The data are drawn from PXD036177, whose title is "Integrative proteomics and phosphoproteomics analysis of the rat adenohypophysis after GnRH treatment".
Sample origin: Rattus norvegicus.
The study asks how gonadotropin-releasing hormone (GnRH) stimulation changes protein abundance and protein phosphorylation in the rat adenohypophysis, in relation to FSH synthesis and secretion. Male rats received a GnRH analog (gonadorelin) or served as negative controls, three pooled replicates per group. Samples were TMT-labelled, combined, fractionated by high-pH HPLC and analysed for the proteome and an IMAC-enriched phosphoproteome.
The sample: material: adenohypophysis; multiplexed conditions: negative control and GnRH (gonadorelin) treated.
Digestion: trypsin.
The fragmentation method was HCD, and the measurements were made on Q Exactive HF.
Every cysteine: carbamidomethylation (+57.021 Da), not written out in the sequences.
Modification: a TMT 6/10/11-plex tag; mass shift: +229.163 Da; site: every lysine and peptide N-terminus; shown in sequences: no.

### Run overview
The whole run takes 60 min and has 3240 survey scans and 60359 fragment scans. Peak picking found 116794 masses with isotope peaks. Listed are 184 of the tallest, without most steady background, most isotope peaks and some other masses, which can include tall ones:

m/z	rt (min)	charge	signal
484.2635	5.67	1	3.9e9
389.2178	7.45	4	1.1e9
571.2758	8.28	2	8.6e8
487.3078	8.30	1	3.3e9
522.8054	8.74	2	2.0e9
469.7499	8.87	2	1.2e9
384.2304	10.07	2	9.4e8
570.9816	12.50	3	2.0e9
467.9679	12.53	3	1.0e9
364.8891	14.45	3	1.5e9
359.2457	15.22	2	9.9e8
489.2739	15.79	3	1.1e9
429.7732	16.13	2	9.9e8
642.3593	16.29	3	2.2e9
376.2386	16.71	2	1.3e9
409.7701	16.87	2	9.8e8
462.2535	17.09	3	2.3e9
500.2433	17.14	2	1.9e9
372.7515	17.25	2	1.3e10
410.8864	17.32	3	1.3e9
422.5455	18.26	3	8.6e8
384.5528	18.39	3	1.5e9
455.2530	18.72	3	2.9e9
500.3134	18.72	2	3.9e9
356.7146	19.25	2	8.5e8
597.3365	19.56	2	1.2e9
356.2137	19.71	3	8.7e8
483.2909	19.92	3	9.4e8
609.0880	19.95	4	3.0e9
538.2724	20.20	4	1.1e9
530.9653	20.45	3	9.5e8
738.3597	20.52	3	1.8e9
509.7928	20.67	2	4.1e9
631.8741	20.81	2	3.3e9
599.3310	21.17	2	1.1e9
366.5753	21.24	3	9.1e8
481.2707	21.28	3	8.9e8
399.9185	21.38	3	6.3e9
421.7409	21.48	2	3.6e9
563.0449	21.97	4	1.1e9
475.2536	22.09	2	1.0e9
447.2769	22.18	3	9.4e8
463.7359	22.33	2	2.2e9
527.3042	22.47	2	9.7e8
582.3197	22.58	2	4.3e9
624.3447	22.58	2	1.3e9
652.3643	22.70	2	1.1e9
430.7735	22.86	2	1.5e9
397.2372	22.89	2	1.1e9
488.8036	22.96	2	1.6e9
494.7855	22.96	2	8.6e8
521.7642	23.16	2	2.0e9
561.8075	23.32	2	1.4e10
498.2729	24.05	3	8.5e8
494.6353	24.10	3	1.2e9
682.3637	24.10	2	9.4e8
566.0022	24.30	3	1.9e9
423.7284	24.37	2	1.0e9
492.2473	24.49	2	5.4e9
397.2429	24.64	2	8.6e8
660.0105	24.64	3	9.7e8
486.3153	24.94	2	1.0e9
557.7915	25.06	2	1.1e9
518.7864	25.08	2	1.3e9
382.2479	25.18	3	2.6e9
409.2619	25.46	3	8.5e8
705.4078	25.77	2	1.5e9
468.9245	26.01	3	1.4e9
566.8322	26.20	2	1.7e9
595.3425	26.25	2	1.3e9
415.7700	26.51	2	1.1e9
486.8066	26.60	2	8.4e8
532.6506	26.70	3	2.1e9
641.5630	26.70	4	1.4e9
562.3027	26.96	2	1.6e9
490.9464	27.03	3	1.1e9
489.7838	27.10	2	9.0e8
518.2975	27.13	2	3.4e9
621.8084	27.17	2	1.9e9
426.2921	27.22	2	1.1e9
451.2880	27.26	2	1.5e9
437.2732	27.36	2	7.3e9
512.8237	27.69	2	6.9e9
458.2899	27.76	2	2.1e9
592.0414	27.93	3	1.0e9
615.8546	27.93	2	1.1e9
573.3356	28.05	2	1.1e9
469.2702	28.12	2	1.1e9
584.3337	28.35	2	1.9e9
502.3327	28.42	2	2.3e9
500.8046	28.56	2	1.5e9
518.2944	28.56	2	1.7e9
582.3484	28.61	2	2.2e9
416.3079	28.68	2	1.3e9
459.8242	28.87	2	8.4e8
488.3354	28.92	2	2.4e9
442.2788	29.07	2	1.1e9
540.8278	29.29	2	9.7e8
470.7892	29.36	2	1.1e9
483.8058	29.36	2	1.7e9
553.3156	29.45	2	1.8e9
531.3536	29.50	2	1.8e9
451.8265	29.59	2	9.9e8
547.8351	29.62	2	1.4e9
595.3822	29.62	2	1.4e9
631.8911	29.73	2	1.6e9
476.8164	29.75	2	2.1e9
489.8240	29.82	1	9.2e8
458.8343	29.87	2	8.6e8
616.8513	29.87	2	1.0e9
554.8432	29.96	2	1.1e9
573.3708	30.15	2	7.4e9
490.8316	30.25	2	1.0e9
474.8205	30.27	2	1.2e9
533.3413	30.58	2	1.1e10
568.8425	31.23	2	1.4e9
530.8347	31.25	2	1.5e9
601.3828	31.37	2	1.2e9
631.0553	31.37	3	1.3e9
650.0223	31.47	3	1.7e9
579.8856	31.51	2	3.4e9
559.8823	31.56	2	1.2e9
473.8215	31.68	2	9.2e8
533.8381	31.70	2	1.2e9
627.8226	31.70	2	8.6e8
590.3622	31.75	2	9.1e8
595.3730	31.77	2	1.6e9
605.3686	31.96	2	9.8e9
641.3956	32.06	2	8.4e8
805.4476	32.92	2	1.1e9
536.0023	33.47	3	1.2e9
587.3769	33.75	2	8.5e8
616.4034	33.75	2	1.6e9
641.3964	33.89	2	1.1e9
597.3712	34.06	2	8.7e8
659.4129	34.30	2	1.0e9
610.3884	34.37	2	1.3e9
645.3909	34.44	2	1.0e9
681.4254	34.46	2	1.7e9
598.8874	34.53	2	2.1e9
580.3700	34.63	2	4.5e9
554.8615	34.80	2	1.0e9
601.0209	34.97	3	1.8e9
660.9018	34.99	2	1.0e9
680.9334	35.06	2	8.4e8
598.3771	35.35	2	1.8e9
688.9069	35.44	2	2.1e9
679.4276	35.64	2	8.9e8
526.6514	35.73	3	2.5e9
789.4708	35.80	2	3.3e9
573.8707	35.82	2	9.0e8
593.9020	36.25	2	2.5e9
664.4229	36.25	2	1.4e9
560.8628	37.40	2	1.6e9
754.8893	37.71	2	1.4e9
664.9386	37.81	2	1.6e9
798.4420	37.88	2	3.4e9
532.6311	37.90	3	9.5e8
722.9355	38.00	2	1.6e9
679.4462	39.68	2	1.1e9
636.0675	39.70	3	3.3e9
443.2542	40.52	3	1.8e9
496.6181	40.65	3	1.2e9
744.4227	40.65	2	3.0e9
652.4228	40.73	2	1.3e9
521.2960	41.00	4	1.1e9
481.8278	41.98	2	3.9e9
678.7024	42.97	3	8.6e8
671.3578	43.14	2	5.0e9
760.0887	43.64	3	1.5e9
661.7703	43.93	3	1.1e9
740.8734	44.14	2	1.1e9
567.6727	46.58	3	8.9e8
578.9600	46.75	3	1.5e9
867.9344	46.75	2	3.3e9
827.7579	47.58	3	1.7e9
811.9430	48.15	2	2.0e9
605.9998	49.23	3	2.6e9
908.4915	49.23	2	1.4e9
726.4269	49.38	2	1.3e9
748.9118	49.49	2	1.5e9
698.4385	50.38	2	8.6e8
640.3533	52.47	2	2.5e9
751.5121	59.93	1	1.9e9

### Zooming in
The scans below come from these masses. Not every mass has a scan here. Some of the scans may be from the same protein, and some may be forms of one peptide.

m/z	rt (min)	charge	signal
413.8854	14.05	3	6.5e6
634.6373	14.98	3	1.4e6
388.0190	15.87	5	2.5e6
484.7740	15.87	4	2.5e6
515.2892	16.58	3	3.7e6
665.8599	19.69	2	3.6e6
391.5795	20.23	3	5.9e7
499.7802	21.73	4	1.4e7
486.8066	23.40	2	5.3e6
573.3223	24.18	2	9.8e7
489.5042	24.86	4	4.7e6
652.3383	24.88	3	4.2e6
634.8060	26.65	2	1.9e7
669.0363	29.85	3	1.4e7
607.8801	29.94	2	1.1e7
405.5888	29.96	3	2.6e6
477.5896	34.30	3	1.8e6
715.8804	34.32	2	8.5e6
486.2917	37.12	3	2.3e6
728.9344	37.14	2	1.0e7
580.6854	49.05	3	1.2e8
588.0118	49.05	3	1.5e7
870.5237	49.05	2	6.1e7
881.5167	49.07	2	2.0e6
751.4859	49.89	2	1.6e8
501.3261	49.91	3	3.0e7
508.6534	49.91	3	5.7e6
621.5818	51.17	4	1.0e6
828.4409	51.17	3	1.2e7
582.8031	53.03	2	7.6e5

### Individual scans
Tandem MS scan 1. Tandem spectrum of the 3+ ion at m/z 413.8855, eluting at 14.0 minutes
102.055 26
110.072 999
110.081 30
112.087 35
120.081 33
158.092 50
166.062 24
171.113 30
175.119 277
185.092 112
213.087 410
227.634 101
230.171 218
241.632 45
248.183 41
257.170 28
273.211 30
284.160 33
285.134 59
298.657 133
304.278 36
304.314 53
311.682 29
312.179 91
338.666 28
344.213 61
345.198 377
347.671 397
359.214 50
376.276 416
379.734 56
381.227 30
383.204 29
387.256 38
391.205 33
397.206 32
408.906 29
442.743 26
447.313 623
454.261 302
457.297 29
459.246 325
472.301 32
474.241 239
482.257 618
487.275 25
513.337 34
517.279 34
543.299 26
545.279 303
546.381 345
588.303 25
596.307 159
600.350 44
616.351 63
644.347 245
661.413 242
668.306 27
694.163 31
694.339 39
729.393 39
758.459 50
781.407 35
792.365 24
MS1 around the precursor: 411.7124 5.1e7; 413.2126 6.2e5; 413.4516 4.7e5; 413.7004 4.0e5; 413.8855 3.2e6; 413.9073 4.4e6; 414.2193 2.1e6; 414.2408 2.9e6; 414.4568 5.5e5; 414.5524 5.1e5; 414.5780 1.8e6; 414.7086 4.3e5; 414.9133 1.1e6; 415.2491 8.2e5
Top candidate: EDAVHFHR [99%]
From: Oxygen-dependent coproporphyrinogen-III oxidase, mitochondrial (Cpox, Q3B7D0)
Interpreted peaks: immonium H at 110.07, y3 at 459.25, b3 at 545.28, y1 at 175.12, b4 at 644.35, b2 at 474.24, tag ion at 230.17, y4 at 596.31, y4^2 at 298.66, y2 at 312.18, a4 at 616.35, b1 at 359.21, y1-NH3 at 158.09, immonium R-NH3 at 112.09, b5 at 781.41, a3 at 517.28, immonium F at 120.08, b5^2 at 391.21, immonium E at 102.06

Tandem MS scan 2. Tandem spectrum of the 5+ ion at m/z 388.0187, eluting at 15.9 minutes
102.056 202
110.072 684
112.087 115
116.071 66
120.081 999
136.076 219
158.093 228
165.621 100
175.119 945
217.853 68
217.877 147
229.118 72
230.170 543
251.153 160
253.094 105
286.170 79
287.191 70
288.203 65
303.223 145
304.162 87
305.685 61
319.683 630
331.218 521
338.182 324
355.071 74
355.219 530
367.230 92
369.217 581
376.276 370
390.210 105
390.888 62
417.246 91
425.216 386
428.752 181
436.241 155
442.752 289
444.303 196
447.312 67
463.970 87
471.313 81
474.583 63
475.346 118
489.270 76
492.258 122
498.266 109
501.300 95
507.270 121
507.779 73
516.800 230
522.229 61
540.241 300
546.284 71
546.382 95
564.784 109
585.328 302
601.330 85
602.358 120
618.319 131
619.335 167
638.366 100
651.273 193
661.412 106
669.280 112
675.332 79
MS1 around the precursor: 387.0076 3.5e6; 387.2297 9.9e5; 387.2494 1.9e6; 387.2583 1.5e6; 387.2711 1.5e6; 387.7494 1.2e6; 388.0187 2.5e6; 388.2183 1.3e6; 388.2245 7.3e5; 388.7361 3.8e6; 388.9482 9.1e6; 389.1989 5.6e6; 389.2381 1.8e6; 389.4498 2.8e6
Top candidate: TLADHHKEELER [99%]
From: Probable JmjC domain-containing histone demethylation protein 2C (Jmjd1c, A0A8I5ZN85)
Interpreted peaks: y1 at 175.12, immonium H at 110.07, tag ion at 230.17, b1 at 331.22, y7^2 at 585.33, y6^2 at 516.80, y1-NH3 at 158.09, immonium E at 102.06, b2 at 444.30, y8^3 at 436.24, a1 at 303.22, immonium R-NH3 at 112.09, y10^3 at 498.27, y3 at 417.25, y2 at 304.16, y5 at 675.33, y4 at 546.28, y9^3 at 474.58

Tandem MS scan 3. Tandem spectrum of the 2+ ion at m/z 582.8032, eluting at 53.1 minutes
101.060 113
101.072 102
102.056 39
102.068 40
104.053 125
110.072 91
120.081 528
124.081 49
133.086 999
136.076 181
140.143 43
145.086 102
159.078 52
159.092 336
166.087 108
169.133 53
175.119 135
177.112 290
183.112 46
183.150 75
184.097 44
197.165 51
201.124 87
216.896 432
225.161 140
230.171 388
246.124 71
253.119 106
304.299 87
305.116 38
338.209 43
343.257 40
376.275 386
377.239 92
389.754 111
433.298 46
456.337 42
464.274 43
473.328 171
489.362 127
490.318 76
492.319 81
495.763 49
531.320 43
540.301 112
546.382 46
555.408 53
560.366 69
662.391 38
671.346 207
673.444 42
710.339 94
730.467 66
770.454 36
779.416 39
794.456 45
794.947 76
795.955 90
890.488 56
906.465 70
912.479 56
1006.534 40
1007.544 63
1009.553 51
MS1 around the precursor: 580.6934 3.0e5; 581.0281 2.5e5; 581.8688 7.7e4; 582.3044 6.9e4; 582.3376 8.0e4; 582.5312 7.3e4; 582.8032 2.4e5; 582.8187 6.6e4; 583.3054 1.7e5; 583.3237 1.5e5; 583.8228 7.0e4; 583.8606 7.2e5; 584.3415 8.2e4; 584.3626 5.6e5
Top candidate: none found

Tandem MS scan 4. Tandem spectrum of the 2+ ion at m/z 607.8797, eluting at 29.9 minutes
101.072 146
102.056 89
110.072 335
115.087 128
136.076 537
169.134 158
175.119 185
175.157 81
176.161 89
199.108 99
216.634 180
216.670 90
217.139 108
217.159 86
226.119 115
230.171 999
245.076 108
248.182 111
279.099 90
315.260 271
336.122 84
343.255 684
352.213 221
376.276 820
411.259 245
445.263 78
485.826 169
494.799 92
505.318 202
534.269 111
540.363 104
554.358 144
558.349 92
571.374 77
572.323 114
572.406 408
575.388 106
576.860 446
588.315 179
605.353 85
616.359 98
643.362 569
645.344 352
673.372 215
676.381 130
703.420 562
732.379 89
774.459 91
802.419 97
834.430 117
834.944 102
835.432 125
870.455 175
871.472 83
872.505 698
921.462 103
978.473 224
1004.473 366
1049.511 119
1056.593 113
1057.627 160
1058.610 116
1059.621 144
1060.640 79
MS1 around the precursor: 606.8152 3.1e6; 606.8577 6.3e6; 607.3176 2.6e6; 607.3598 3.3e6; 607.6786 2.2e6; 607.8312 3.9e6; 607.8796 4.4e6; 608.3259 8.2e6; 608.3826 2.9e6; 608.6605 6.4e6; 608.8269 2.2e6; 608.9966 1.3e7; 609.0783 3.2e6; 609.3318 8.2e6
Top candidate: LPVAGGDK [95%]
From: Cyclin-T1 (Ccnt1, A0ABK0LWR1)
Interpreted peaks: tag ion at 230.17, y1 at 376.28, y7 at 872.51, b1 at 343.26, a1 at 315.26, y4-NH3 at 588.32, y5 at 676.38

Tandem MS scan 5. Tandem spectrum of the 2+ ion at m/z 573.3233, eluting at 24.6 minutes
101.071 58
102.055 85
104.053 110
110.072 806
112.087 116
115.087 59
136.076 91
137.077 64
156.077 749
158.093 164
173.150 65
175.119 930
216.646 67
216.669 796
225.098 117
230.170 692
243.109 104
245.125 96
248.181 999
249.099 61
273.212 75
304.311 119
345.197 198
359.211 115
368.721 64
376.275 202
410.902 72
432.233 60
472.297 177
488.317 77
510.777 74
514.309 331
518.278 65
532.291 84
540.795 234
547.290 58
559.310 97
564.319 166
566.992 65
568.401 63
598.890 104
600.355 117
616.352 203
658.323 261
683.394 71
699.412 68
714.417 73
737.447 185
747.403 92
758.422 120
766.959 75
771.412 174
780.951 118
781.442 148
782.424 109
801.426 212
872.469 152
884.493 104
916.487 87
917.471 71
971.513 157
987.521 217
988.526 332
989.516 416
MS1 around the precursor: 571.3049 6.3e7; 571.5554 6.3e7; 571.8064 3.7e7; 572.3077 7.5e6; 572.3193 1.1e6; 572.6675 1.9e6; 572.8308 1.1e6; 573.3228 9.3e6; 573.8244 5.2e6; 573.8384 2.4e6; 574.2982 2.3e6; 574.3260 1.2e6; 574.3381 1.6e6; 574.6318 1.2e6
Top candidate: DSPEILSR [98%]
From: Alsin (Als2, P0C5Y8)
Interpreted peaks: y1 at 175.12, tag ion at 230.17, b4 at 658.32, b1 at 345.20, b5 at 771.41, parent-H2O^2 at 564.32, y1-NH3 at 158.09, b7 at 971.51, immonium R-NH3 at 112.09, b6 at 884.49, y2-NH3 at 245.13, immonium E at 102.06, y4 at 488.32, y6 at 714.42, b2 at 432.23

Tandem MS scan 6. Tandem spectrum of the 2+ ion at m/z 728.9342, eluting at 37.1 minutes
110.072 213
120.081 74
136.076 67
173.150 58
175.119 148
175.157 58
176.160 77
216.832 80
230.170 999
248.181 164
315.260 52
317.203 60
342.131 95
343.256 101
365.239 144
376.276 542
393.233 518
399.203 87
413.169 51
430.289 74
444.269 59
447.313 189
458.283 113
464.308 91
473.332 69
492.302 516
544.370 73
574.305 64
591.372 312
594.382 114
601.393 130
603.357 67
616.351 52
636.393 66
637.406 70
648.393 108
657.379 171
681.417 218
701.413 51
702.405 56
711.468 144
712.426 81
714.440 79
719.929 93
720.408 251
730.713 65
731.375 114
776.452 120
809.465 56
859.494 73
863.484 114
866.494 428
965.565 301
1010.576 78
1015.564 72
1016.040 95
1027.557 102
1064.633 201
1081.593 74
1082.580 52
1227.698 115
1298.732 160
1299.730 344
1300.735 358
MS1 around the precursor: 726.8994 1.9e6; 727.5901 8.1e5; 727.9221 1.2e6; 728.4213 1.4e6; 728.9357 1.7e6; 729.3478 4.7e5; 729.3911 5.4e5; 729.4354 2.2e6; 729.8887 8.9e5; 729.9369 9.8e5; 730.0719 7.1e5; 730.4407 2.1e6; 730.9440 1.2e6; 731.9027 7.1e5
Top candidate: YVVGQSFAK [99%]
From: ATP-dependent clpX-like chaperone, mitochondrial (Clpx, Q5U2U0)
Interpreted peaks: tag ion at 230.17, y1 at 376.28, b1 at 393.23, b2 at 492.30, y6 at 866.49, b3 at 591.37, y7 at 965.57, y4 at 681.42, y8 at 1064.63, y2 at 447.31, a1 at 365.24, b5 at 776.45, y3 at 594.38, b6 at 863.48, b4 at 648.39, parent-H2O^2 at 719.93, a2 at 464.31, immonium F at 120.08, y2-NH3 at 430.29, b8 at 1081.59, immonium Y at 136.08

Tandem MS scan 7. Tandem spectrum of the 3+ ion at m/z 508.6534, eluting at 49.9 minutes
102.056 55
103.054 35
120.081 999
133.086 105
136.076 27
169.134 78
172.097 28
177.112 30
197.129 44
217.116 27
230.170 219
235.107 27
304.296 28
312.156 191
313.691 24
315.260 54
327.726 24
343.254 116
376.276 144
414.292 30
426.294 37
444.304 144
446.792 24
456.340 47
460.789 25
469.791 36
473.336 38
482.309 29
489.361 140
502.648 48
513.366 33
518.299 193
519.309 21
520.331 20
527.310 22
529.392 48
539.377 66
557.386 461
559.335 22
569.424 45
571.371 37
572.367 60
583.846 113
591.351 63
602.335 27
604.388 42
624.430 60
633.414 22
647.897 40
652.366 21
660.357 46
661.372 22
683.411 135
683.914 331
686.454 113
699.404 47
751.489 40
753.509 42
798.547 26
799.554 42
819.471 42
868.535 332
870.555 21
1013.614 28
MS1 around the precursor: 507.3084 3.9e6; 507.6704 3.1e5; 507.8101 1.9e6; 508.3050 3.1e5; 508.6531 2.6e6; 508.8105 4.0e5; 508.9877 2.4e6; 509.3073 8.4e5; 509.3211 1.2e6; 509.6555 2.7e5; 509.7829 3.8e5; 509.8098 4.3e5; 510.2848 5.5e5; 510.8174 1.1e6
Top candidate: ILLISEDLK with a sodium ion in place of a proton (+21.982 Da) (unlocalised) [40%]
From: Peptidyl-prolyl cis-trans isomerase D (Ppid, Q6DGG0), if the peptide is right
Interpreted peaks: tag ion at 230.17, y1 at 376.28, y2 at 489.36, b1 at 343.25, y8^2 at 591.35, a1 at 315.26, parent-H2O^3 at 502.65, b2 at 456.34, b3 at 569.42, y3 at 604.39

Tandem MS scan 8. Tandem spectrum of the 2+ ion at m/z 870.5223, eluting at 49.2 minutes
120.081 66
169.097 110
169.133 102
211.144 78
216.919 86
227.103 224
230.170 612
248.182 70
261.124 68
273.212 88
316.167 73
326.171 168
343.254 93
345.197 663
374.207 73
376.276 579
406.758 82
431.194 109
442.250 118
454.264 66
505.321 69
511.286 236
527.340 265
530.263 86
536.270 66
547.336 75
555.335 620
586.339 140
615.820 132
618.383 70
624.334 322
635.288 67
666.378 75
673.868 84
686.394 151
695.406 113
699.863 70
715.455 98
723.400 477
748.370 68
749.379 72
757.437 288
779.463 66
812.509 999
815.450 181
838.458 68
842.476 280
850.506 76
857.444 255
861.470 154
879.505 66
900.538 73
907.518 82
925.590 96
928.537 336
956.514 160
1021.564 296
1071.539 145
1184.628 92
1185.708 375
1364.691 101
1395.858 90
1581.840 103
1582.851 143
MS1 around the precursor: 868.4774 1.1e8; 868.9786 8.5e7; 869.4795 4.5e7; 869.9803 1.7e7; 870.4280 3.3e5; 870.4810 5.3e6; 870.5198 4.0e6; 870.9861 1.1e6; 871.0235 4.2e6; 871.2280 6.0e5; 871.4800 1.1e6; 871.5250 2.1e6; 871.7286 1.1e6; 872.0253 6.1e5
Top candidate: DPIPYLPPLEK [99%]
From: U1 small nuclear ribonucleoprotein 70 kDa (Snrnp70, F7FIU1)
Interpreted peaks: y5 at 812.51, b1 at 345.20, b3 at 555.34, tag ion at 230.17, y1 at 376.28, y8 at 1185.71, b6 at 928.54, a3 at 527.34, b5 at 815.45, b2 at 442.25, y4 at 715.46, y6 at 925.59, y10 at 1395.86, y5^2 at 406.76, int. PI at 211.14, int. IPY at 374.21, a6 at 900.54, y2 at 505.32, int. PY at 261.12

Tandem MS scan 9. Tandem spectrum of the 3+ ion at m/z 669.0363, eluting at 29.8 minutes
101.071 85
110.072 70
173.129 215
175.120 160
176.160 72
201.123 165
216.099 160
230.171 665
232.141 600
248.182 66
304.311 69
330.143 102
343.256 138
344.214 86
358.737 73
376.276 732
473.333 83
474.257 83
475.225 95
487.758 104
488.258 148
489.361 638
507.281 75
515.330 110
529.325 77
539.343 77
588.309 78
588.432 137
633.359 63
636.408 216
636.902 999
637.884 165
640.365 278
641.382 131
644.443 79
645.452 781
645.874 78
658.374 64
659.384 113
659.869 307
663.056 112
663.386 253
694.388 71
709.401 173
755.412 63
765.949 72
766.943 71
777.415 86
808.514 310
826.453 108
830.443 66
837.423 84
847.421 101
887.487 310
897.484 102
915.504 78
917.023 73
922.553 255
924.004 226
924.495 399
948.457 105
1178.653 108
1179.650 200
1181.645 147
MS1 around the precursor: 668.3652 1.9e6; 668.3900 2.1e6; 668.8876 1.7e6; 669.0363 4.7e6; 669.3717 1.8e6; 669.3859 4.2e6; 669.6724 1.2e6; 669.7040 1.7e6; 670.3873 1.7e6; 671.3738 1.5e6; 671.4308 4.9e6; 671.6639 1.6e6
Top candidate: KEGGGGITCVLQDGR [99%]
From: Oxygen-dependent coproporphyrinogen-III oxidase, mitochondrial (Cpox, Q3B7D0)
Interpreted peaks: tag ion at 230.17, y2 at 232.14, b13^2 at 887.49, b9^2 at 659.87, b10^2 at 709.40, y1 at 175.12, y8 at 948.46, y3-NH3 at 330.14, y7 at 847.42, y4 at 475.23, immonium Q at 101.07, y5 at 588.31, b7^2 at 529.33, b2^2 at 358.74, b11^2 at 765.95

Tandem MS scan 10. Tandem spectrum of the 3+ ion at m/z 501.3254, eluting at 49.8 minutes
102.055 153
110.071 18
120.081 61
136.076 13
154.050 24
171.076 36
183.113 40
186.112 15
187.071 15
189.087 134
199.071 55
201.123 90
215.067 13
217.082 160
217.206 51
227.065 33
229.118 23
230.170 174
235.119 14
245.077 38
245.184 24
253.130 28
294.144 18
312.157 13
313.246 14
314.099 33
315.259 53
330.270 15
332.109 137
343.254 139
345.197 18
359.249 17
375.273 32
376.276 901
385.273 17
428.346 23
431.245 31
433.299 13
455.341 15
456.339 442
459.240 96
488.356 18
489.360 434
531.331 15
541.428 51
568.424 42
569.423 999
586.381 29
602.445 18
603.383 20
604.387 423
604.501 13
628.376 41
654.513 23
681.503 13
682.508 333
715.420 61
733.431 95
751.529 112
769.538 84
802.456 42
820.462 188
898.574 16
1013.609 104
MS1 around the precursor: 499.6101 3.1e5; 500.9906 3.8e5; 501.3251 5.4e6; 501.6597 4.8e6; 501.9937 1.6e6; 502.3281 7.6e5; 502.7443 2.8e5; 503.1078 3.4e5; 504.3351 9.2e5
Top candidate: ILLISEDLK [99%]
From: Peptidyl-prolyl cis-trans isomerase D (Ppid, Q6DGG0)
Interpreted peaks: b3 at 569.42, y1 at 376.28, b2 at 456.34, y2 at 489.36, y3 at 604.39, b4 at 682.51, y5 at 820.46, tag ion at 230.17, int. SE at 217.08, immonium E at 102.06, b1 at 343.25, int. SED at 332.11, int. SE-CO at 189.09, b5-H2O at 751.53, b7 at 1013.61, y4 at 733.43, int. IS at 201.12, b5 at 769.54, y4-H2O at 715.42, int. SE-H2O at 199.07, a1 at 315.26, a3 at 541.43, y5-H2O at 802.46, int. IS-H2O at 183.11, int. ED at 245.08, int. SED-H2O at 314.10, int. ED-H2O at 227.07, y3-H2O at 586.38, y2^2 at 245.18, a2 at 428.35, int. DL at 229.12, a4 at 654.51, y1-NH3 at 359.25, b6 at 898.57

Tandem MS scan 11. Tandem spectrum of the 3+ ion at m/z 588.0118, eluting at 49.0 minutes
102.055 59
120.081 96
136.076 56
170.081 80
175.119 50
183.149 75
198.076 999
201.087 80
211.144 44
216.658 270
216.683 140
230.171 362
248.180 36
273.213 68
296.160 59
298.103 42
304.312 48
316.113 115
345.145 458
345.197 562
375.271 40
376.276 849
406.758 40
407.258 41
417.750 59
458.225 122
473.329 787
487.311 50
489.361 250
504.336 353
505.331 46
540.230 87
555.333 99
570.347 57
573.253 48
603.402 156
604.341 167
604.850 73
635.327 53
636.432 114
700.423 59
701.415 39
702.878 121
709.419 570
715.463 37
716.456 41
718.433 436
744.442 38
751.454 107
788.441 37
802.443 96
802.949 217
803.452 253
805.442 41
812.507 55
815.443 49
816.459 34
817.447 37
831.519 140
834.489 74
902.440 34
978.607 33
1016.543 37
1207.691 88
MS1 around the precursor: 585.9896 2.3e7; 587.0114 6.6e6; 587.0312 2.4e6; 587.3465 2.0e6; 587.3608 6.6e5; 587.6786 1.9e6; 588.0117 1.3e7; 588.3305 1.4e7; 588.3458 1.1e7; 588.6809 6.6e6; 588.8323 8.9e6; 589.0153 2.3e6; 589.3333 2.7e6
Against scan 8, the neutral mass is about 21.98 Da heavier. Shared peaks include that scan's b1, b3, b5 and y1. Shifted by that mass, divided by the ion's charge: that scan's y5 to 834.49, y5^2 to 417.75, y8 to 1207.69.
Top candidate: DPIPYLPPLEK + a sodium ion in place of a proton (+21.982 Da) (site open) [85%]
From: U1 small nuclear ribonucleoprotein 70 kDa (Snrnp70, F7FIU1)
Interpreted peaks: y1 at 376.28, y10^2 at 709.42, b1 at 345.20, tag ion at 230.17, b3 at 555.33, y8 at 1207.69, y5 at 834.49, y5^2 at 417.75, immonium Y at 136.08, b5 at 815.44

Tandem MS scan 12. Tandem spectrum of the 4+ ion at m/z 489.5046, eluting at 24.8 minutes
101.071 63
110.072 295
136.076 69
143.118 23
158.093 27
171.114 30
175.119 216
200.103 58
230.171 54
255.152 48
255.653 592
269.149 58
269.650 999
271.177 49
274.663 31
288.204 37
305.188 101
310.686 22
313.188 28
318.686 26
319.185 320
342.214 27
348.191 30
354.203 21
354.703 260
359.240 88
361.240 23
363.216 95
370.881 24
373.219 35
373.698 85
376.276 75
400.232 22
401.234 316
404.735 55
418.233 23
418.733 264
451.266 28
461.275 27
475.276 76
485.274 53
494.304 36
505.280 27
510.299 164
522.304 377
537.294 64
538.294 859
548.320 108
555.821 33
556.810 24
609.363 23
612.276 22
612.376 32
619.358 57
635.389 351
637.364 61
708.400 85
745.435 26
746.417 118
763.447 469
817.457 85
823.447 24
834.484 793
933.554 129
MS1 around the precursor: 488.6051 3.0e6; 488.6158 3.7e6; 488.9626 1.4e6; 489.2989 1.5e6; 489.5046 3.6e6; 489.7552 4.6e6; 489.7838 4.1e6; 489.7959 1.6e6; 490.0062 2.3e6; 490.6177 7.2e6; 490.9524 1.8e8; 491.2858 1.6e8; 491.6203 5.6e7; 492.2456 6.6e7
Top candidate: HHNQPYCGIAPYIR [90%]
From: U1 small nuclear ribonucleoprotein 70 kDa (Snrnp70, F7FIU1)
Interpreted peaks: immonium H at 110.07, y1 at 175.12, y4 at 548.32, b4^2 at 373.70, immonium Y at 136.08, immonium Q at 101.07, y5 at 619.36, tag ion at 230.17, y2-NH3 at 271.18, y2 at 288.20, y4^2 at 274.66, y3 at 451.27, y1-NH3 at 158.09, b8^2 at 612.28

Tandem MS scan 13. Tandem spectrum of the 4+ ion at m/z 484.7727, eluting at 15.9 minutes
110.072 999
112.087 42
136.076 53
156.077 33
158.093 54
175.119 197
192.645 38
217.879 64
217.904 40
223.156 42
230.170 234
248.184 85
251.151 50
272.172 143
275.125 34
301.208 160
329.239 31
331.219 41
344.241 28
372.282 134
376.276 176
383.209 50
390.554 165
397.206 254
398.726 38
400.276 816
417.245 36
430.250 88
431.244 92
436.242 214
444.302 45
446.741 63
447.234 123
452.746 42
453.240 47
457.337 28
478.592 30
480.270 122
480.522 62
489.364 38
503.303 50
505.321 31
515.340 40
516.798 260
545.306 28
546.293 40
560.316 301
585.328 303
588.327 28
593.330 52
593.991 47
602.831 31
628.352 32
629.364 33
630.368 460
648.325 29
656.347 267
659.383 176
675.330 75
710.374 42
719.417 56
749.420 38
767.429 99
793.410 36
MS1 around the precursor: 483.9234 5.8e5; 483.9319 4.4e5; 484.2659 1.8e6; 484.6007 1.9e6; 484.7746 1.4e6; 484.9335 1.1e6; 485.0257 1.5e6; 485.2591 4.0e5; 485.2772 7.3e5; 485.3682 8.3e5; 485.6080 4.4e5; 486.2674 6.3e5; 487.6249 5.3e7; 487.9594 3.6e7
The same neutral mass as scan 2, at another charge and at about the same time. The peaks in common include scan 2's b2, y1, y3, y4, y5, y6^2, y7^2 and y8^3.
Top candidate: TLADHHKEELER [99%]
From: Probable JmjC domain-containing histone demethylation protein 2C (Jmjd1c, A0A8I5ZN85)
Interpreted peaks: immonium H at 110.07, b4 at 630.37, y7^2 at 585.33, y6^2 at 516.80, tag ion at 230.17, y8^3 at 436.24, y1 at 175.12, y7^3 at 390.55, parent-H2O^4 at 480.27, b5 at 767.43, y5 at 675.33, parent-NH3^4 at 480.52, y1-NH3 at 158.09, b2 at 444.30, b6^2 at 452.75, immonium R-NH3 at 112.09, b1 at 331.22, b3 at 515.34, y4 at 546.29, b5-H2O at 749.42, y3 at 417.25, int. HH at 275.13

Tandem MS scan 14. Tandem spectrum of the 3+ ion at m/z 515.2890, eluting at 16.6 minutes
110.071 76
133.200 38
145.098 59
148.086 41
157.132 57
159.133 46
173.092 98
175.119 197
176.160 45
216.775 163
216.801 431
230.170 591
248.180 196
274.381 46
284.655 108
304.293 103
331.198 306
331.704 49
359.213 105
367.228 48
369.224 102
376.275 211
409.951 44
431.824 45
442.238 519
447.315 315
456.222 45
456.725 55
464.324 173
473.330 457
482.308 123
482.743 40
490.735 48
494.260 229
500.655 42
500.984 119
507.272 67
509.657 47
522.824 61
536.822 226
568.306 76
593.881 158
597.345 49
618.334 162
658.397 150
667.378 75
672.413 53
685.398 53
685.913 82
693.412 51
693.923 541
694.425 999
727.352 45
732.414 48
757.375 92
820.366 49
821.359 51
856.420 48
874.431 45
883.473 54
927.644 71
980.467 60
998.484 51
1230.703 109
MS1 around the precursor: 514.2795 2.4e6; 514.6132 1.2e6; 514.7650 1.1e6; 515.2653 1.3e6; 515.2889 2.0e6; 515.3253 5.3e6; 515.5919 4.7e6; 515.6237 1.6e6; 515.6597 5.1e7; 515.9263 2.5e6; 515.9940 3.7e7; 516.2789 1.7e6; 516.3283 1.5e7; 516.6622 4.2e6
Top candidate: HNSVEDSVAK [90%]
From: Cyclin-T1 (Ccnt1, A0ABK0LWR1)
Interpreted peaks: tag ion at 230.17, y2 at 447.32, y1 at 376.28, b3^2 at 284.66, immonium H at 110.07, b3 at 568.31, b4 at 667.38, b7-H2O at 980.47, b7 at 998.48, b7-H2O^2 at 490.74, b1 at 367.23, b6^2 at 456.22

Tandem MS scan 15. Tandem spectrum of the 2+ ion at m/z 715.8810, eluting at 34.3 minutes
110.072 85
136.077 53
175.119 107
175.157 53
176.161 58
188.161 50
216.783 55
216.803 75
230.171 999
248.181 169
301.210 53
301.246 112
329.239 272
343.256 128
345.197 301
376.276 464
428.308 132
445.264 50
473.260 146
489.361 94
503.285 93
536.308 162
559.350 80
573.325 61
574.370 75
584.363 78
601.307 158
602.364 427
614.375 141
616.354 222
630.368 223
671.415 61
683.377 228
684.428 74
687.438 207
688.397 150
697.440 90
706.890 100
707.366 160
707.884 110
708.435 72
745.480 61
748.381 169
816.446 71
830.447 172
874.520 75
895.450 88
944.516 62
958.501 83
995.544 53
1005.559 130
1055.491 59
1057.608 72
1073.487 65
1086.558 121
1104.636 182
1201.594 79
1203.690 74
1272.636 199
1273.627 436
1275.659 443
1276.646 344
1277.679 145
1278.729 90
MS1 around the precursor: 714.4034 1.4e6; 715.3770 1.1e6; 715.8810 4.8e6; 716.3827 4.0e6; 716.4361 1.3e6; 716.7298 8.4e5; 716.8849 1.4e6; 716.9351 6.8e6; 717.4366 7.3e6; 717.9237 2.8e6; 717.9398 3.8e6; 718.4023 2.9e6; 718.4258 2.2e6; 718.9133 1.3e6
Top candidate: DQQFFCK [99%]
From: Signal transducer and activator of transcription (Stat2, Q5XI26)
Interpreted peaks: tag ion at 230.17, y1 at 376.28, b1 at 345.20, y3 at 683.38, y4 at 830.45, b4 at 748.38, y2 at 536.31, parent-NH3^2 at 707.37, b3 at 601.31, b2 at 473.26, y6 at 1086.56, b5 at 895.45, y5 at 958.50, a3 at 573.33, b6 at 1055.49, a2 at 445.26

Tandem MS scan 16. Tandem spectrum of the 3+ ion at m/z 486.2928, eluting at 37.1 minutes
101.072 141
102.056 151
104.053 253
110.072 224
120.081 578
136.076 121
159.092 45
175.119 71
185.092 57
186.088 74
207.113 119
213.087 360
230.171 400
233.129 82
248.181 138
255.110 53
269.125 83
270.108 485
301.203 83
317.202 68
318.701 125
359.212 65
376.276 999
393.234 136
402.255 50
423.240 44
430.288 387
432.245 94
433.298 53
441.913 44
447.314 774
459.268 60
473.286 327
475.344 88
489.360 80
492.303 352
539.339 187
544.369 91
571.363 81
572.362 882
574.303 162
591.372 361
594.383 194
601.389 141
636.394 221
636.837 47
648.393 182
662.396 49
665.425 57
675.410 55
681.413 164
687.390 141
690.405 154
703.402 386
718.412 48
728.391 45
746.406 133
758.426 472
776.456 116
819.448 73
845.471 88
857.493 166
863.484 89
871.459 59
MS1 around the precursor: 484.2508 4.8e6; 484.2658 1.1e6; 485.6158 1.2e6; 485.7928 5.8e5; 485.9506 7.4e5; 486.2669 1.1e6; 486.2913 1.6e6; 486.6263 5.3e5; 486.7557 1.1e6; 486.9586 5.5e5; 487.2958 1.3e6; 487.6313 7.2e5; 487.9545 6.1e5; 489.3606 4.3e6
Same neutral mass as scan 6, at another charge and at about the same time. Shared peaks include that scan's b3, b4, b5, b6, y1, y2, y3 and y4.
Top candidate: YVVGQSFAK [99%]
From: ATP-dependent clpX-like chaperone, mitochondrial (Clpx, Q5U2U0)
Interpreted peaks: y1 at 376.28, y2 at 447.31, immonium F at 120.08, tag ion at 230.17, y2-NH3 at 430.29, b3 at 591.37, b2 at 492.30, y3 at 594.38, b4 at 648.39, y4 at 681.41, immonium Q at 101.07, b1 at 393.23, immonium Y at 136.08, b5 at 776.46, b6 at 863.48, b6-H2O at 845.47, int. GQ at 186.09

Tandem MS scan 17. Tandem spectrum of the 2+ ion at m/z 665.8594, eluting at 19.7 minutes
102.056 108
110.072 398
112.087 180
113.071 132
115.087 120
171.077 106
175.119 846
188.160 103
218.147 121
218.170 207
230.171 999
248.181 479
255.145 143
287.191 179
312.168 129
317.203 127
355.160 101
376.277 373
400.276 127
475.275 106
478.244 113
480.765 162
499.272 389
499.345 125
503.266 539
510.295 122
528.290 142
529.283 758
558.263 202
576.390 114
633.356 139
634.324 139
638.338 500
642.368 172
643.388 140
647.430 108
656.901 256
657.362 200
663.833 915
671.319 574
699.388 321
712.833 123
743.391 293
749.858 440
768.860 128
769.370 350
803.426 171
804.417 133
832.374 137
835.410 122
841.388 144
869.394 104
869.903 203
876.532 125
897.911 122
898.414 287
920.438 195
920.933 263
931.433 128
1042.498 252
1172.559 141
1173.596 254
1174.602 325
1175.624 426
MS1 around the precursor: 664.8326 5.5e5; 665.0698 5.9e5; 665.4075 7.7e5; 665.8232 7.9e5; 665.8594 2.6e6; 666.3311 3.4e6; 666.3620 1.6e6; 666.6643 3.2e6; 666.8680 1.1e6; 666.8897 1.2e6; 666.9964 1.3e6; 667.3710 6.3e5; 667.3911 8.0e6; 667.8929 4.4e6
Top candidate: GLVGSCPGQAR [90%]
From: UPF0711 protein C18orf21 homolog (Q4V7D8)
Interpreted peaks: tag ion at 230.17, y1 at 175.12, immonium R-NH3 at 112.09, b1 at 287.19, b6 at 803.43, y5 at 528.29, y8 at 832.37, y9 at 931.43, b2 at 400.28, b3 at 499.35

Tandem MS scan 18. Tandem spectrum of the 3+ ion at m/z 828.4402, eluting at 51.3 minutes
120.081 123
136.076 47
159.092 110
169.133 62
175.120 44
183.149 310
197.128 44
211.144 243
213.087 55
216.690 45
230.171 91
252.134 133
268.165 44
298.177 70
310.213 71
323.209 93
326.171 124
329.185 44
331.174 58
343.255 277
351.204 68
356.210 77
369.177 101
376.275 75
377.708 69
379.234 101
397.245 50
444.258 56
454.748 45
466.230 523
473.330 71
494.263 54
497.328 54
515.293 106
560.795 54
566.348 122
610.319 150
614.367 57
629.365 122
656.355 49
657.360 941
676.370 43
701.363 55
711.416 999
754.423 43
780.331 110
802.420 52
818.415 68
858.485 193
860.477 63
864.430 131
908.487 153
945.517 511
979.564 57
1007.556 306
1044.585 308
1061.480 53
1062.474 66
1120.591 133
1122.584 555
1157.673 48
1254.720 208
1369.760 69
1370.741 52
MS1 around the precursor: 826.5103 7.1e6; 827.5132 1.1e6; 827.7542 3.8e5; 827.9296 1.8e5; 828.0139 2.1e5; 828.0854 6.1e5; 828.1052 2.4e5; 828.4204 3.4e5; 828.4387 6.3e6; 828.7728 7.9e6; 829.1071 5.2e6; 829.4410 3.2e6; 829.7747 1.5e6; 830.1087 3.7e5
Top candidate: DIQDYWISLPGTLCSEK [90%]
From: Glypican-1 (Gpc1, A0ABK0L6Z9)
Interpreted peaks: y8 at 1120.59, b5 at 864.43, immonium W at 159.09, tag ion at 230.17, y1 at 376.28, b4 at 701.36, y8^2 at 560.80, immonium Y at 136.08

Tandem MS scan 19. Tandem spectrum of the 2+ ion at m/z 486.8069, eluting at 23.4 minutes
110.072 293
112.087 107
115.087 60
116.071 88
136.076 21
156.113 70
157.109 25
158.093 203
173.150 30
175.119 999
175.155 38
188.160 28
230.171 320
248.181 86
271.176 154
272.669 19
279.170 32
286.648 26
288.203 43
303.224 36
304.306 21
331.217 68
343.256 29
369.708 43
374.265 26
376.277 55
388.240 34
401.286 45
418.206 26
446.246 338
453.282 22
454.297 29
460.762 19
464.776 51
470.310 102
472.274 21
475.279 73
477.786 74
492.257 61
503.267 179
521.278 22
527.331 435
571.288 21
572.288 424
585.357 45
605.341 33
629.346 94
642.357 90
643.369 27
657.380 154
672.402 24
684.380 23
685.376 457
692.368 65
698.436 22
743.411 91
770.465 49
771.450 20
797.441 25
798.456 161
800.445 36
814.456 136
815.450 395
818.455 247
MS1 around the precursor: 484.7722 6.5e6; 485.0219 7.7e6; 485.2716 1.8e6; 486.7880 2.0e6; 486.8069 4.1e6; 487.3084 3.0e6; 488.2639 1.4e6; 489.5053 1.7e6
Top candidate: ASSPLLR [95%]
From: Regulatory factor X1 (Rfx1, D3ZQ82)
Interpreted peaks: y1 at 175.12, tag ion at 230.17, y1-NH3 at 158.09, y2-NH3 at 271.18, immonium R-NH3 at 112.09, b3 at 475.28, y3 at 401.29, y2 at 288.20, b2 at 388.24, y1-H2O at 157.11, y6 at 672.40

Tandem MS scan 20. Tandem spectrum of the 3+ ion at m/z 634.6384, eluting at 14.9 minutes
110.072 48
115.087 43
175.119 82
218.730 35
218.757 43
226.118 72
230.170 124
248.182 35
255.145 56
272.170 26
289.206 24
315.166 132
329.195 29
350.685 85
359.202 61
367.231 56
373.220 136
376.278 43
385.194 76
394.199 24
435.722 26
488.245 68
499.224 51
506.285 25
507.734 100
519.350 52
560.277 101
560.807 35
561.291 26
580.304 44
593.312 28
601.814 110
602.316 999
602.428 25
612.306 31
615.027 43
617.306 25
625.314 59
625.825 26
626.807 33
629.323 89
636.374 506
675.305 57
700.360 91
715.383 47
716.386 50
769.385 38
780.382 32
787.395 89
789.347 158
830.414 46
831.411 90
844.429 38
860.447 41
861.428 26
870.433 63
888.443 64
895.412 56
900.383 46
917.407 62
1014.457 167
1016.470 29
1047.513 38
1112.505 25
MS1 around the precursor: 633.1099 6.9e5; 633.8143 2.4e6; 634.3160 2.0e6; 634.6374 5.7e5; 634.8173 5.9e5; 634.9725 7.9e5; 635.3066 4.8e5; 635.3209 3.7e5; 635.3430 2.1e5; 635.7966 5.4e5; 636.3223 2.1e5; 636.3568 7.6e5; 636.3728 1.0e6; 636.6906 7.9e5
Top candidate: HFDASTPQNDSNPSR [98%]
From: DNA excision repair protein ERCC-6-like (Ercc6l, D4A0G9)
Interpreted peaks: y9 at 1014.46, y7 at 789.35, b3^2 at 315.17, tag ion at 230.17, y5 at 560.28, y9^2 at 507.73, b4 at 700.36, b5 at 787.40, b3 at 629.32, b4^2 at 350.69, y1 at 175.12, b5-H2O^2 at 385.19, b6 at 888.44, b6-H2O at 870.43, y8 at 917.41, y3 at 359.20, y6 at 675.31, b1 at 367.23, y9-NH3^2 at 499.22, immonium H at 110.07, y8-NH3 at 900.38, a6 at 860.45, b5-H2O at 769.39, b6-H2O^2 at 435.72, b5^2 at 394.20

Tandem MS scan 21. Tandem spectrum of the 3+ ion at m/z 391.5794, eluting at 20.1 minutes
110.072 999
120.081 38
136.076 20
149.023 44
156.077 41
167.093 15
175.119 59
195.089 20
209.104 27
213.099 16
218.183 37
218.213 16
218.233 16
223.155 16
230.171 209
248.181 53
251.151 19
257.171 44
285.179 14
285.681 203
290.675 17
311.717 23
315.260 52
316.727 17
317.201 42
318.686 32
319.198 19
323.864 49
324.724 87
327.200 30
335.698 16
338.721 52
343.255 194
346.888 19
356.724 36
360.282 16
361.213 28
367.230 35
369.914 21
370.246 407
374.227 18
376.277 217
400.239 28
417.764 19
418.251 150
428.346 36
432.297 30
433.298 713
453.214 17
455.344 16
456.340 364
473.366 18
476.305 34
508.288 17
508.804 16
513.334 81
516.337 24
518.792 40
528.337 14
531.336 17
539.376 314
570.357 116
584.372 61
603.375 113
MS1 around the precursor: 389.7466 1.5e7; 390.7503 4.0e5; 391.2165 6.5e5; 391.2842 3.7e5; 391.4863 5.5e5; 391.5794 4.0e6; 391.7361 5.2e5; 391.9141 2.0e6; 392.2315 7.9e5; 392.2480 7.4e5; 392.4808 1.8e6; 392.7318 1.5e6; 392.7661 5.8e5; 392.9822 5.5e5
Top candidate: LPGWGGK [80%]
From: Alsin (Als2, P0C5Y8), if the peptide is right
Interpreted peaks: y2 at 433.30, y1 at 376.28, tag ion at 230.17, b1 at 343.26, a1 at 315.26

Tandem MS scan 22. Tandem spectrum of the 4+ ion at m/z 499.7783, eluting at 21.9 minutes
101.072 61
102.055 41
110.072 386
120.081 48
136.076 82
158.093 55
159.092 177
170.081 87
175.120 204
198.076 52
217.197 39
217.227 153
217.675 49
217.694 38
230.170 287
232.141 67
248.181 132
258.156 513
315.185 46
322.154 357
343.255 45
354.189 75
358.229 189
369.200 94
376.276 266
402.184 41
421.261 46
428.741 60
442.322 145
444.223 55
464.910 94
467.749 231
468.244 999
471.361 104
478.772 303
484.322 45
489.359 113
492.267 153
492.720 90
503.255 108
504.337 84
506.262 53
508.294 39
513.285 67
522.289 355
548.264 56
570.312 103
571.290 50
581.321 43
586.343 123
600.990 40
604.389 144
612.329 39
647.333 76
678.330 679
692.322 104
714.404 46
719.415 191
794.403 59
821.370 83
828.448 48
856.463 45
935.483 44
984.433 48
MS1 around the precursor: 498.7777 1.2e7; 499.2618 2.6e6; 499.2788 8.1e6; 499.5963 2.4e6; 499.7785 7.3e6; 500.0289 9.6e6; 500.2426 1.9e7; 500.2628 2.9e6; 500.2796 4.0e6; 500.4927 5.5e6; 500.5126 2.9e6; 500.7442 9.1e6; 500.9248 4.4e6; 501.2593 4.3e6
Top candidate: RGGEVLDSPHDDIK [99%]
From: ATP-dependent clpX-like chaperone, mitochondrial (Clpx, Q5U2U0)
Interpreted peaks: immonium H at 110.07, int. SPH at 322.15, b8^2 at 522.29, b7^2 at 478.77, tag ion at 230.17, y1 at 376.28, y4 at 719.42, y3 at 604.39, y2 at 489.36, b12^3 at 503.26, b11^3 at 464.91, b8-H2O^2 at 513.29, y5^2 at 428.74, b4^2 at 315.19, b6^2 at 421.26, y5 at 856.46, immonium E at 102.06, b4-NH3 at 612.33

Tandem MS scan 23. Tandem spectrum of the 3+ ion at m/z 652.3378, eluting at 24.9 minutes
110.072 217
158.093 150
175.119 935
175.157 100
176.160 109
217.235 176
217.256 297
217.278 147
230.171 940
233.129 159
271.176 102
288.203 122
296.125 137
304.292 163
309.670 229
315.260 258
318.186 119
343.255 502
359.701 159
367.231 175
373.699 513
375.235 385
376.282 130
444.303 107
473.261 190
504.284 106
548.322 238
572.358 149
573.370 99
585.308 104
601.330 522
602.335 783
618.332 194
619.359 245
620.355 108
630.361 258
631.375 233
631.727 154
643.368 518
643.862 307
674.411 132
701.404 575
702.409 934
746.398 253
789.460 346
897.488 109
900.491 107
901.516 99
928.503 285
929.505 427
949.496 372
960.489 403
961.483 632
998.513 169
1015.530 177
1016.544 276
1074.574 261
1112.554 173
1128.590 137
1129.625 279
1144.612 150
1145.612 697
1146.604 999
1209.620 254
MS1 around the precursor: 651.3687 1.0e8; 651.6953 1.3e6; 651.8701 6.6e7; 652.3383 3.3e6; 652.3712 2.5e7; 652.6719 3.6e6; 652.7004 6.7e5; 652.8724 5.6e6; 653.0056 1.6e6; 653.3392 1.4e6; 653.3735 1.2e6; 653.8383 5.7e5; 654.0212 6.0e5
Same neutral mass as scan 12, in a different charge state and at about the same time. Shared peaks include that scan's b4^2, y1, y2, y4 and y5.
Top candidate: HHNQPYCGIAPYIR [99%]
From: U1 small nuclear ribonucleoprotein 70 kDa (Snrnp70, F7FIU1)
Interpreted peaks: tag ion at 230.17, y1 at 175.12, y5-NH3 at 602.34, b4^2 at 373.70, y8 at 949.50, y7 at 789.46, y10 at 1209.62, b4 at 746.40, y5 at 619.36, y4 at 548.32, b3^2 at 309.67, immonium H at 110.07, b3 at 618.33, b1 at 367.23, y9 at 1112.55, y1-NH3 at 158.09, y2 at 288.20, b2 at 504.28, y2-NH3 at 271.18
Further peaks fit a co-eluting peptide: LTQEPESIR, charge 2, m/z 651.37; its peaks: y3 at 375.24, b2 at 444.30, b3 at 572.36, y5 at 601.33, b4 at 701.40

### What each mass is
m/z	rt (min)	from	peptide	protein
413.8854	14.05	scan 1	EDAVHFHR	Cpox
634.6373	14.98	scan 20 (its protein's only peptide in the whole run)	HFDASTPQNDSNPSR	Ercc6l (rests on one peptide)
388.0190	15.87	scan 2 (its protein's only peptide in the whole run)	TLADHHKEELER	Jmjd1c (rests on one peptide)
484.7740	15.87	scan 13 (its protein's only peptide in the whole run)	TLADHHKEELER	Jmjd1c (rests on one peptide)
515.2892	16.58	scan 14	HNSVEDSVAK	Ccnt1
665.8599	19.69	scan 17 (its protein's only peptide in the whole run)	GLVGSCPGQAR	UPF0711 protein C18orf21 homolog (Q4V7D8) (rests on one peptide)
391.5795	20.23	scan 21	LPGWGGK (uncertain)	Als2, if the peptide is right
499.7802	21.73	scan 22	RGGEVLDSPHDDIK	Clpx
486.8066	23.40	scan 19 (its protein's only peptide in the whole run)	ASSPLLR	Rfx1 (rests on one peptide)
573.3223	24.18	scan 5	DSPEILSR	Als2
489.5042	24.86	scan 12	HHNQPYCGIAPYIR	Snrnp70
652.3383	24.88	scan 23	HHNQPYCGIAPYIR	Snrnp70
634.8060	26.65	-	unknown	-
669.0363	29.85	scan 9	KEGGGGITCVLQDGR	Cpox
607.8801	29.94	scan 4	LPVAGGDK	Ccnt1
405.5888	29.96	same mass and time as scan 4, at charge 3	LPVAGGDK	Ccnt1
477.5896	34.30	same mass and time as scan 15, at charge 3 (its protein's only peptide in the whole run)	DQQFFCK	Stat2 (rests on one peptide)
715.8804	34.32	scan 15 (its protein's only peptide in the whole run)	DQQFFCK	Stat2 (rests on one peptide)
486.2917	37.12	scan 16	YVVGQSFAK	Clpx
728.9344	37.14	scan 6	YVVGQSFAK	Clpx
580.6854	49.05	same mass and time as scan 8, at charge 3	DPIPYLPPLEK	Snrnp70
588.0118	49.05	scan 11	DPIPYLPPLEK with a sodium ion in place of a proton (+21.982 Da) (unlocalised)	Snrnp70
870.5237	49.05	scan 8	DPIPYLPPLEK	Snrnp70
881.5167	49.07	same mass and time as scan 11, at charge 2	DPIPYLPPLEK + a sodium ion in place of a proton (+21.982 Da) (site open)	Snrnp70
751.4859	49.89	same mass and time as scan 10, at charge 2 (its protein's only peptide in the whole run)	ILLISEDLK	Ppid (rests on one peptide)
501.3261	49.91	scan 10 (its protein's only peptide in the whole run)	ILLISEDLK	Ppid (rests on one peptide)
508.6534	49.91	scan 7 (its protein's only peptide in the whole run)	ILLISEDLK, carrying a sodium ion in place of a proton (+21.982 Da) at an undetermined site (only a guess)	Ppid, if the peptide is right (rests on one peptide)
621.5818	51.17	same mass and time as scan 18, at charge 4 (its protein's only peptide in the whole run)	DIQDYWISLPGTLCSEK	Gpc1 (rests on one peptide)
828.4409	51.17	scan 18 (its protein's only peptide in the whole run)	DIQDYWISLPGTLCSEK	Gpc1 (rests on one peptide)
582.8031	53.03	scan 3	unknown	-

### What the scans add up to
- Scans 1 and 9: 2 peptides of Oxygen-dependent coproporphyrinogen-III oxidase, mitochondrial (Cpox, Q3B7D0). These scans cover residues 173-187 and 280-287 of its 443 residues.
- Scans 4 and 14: 2 peptides of Cyclin-T1 (Ccnt1, A0ABK0LWR1). These scans cover residues 463-470 and 492-501 of its 724 residues.
- Scans 6, 16 and 22: 2 peptides of ATP-dependent clpX-like chaperone, mitochondrial (Clpx, Q5U2U0). These scans cover residues 179-187 and 270-283 of its 633 residues.
- Scans 8, 11, 12 and 23: 2 peptides of U1 small nuclear ribonucleoprotein 70 kDa (Snrnp70, F7FIU1). These scans cover residues 17-27 and 33-46 of its 451 residues.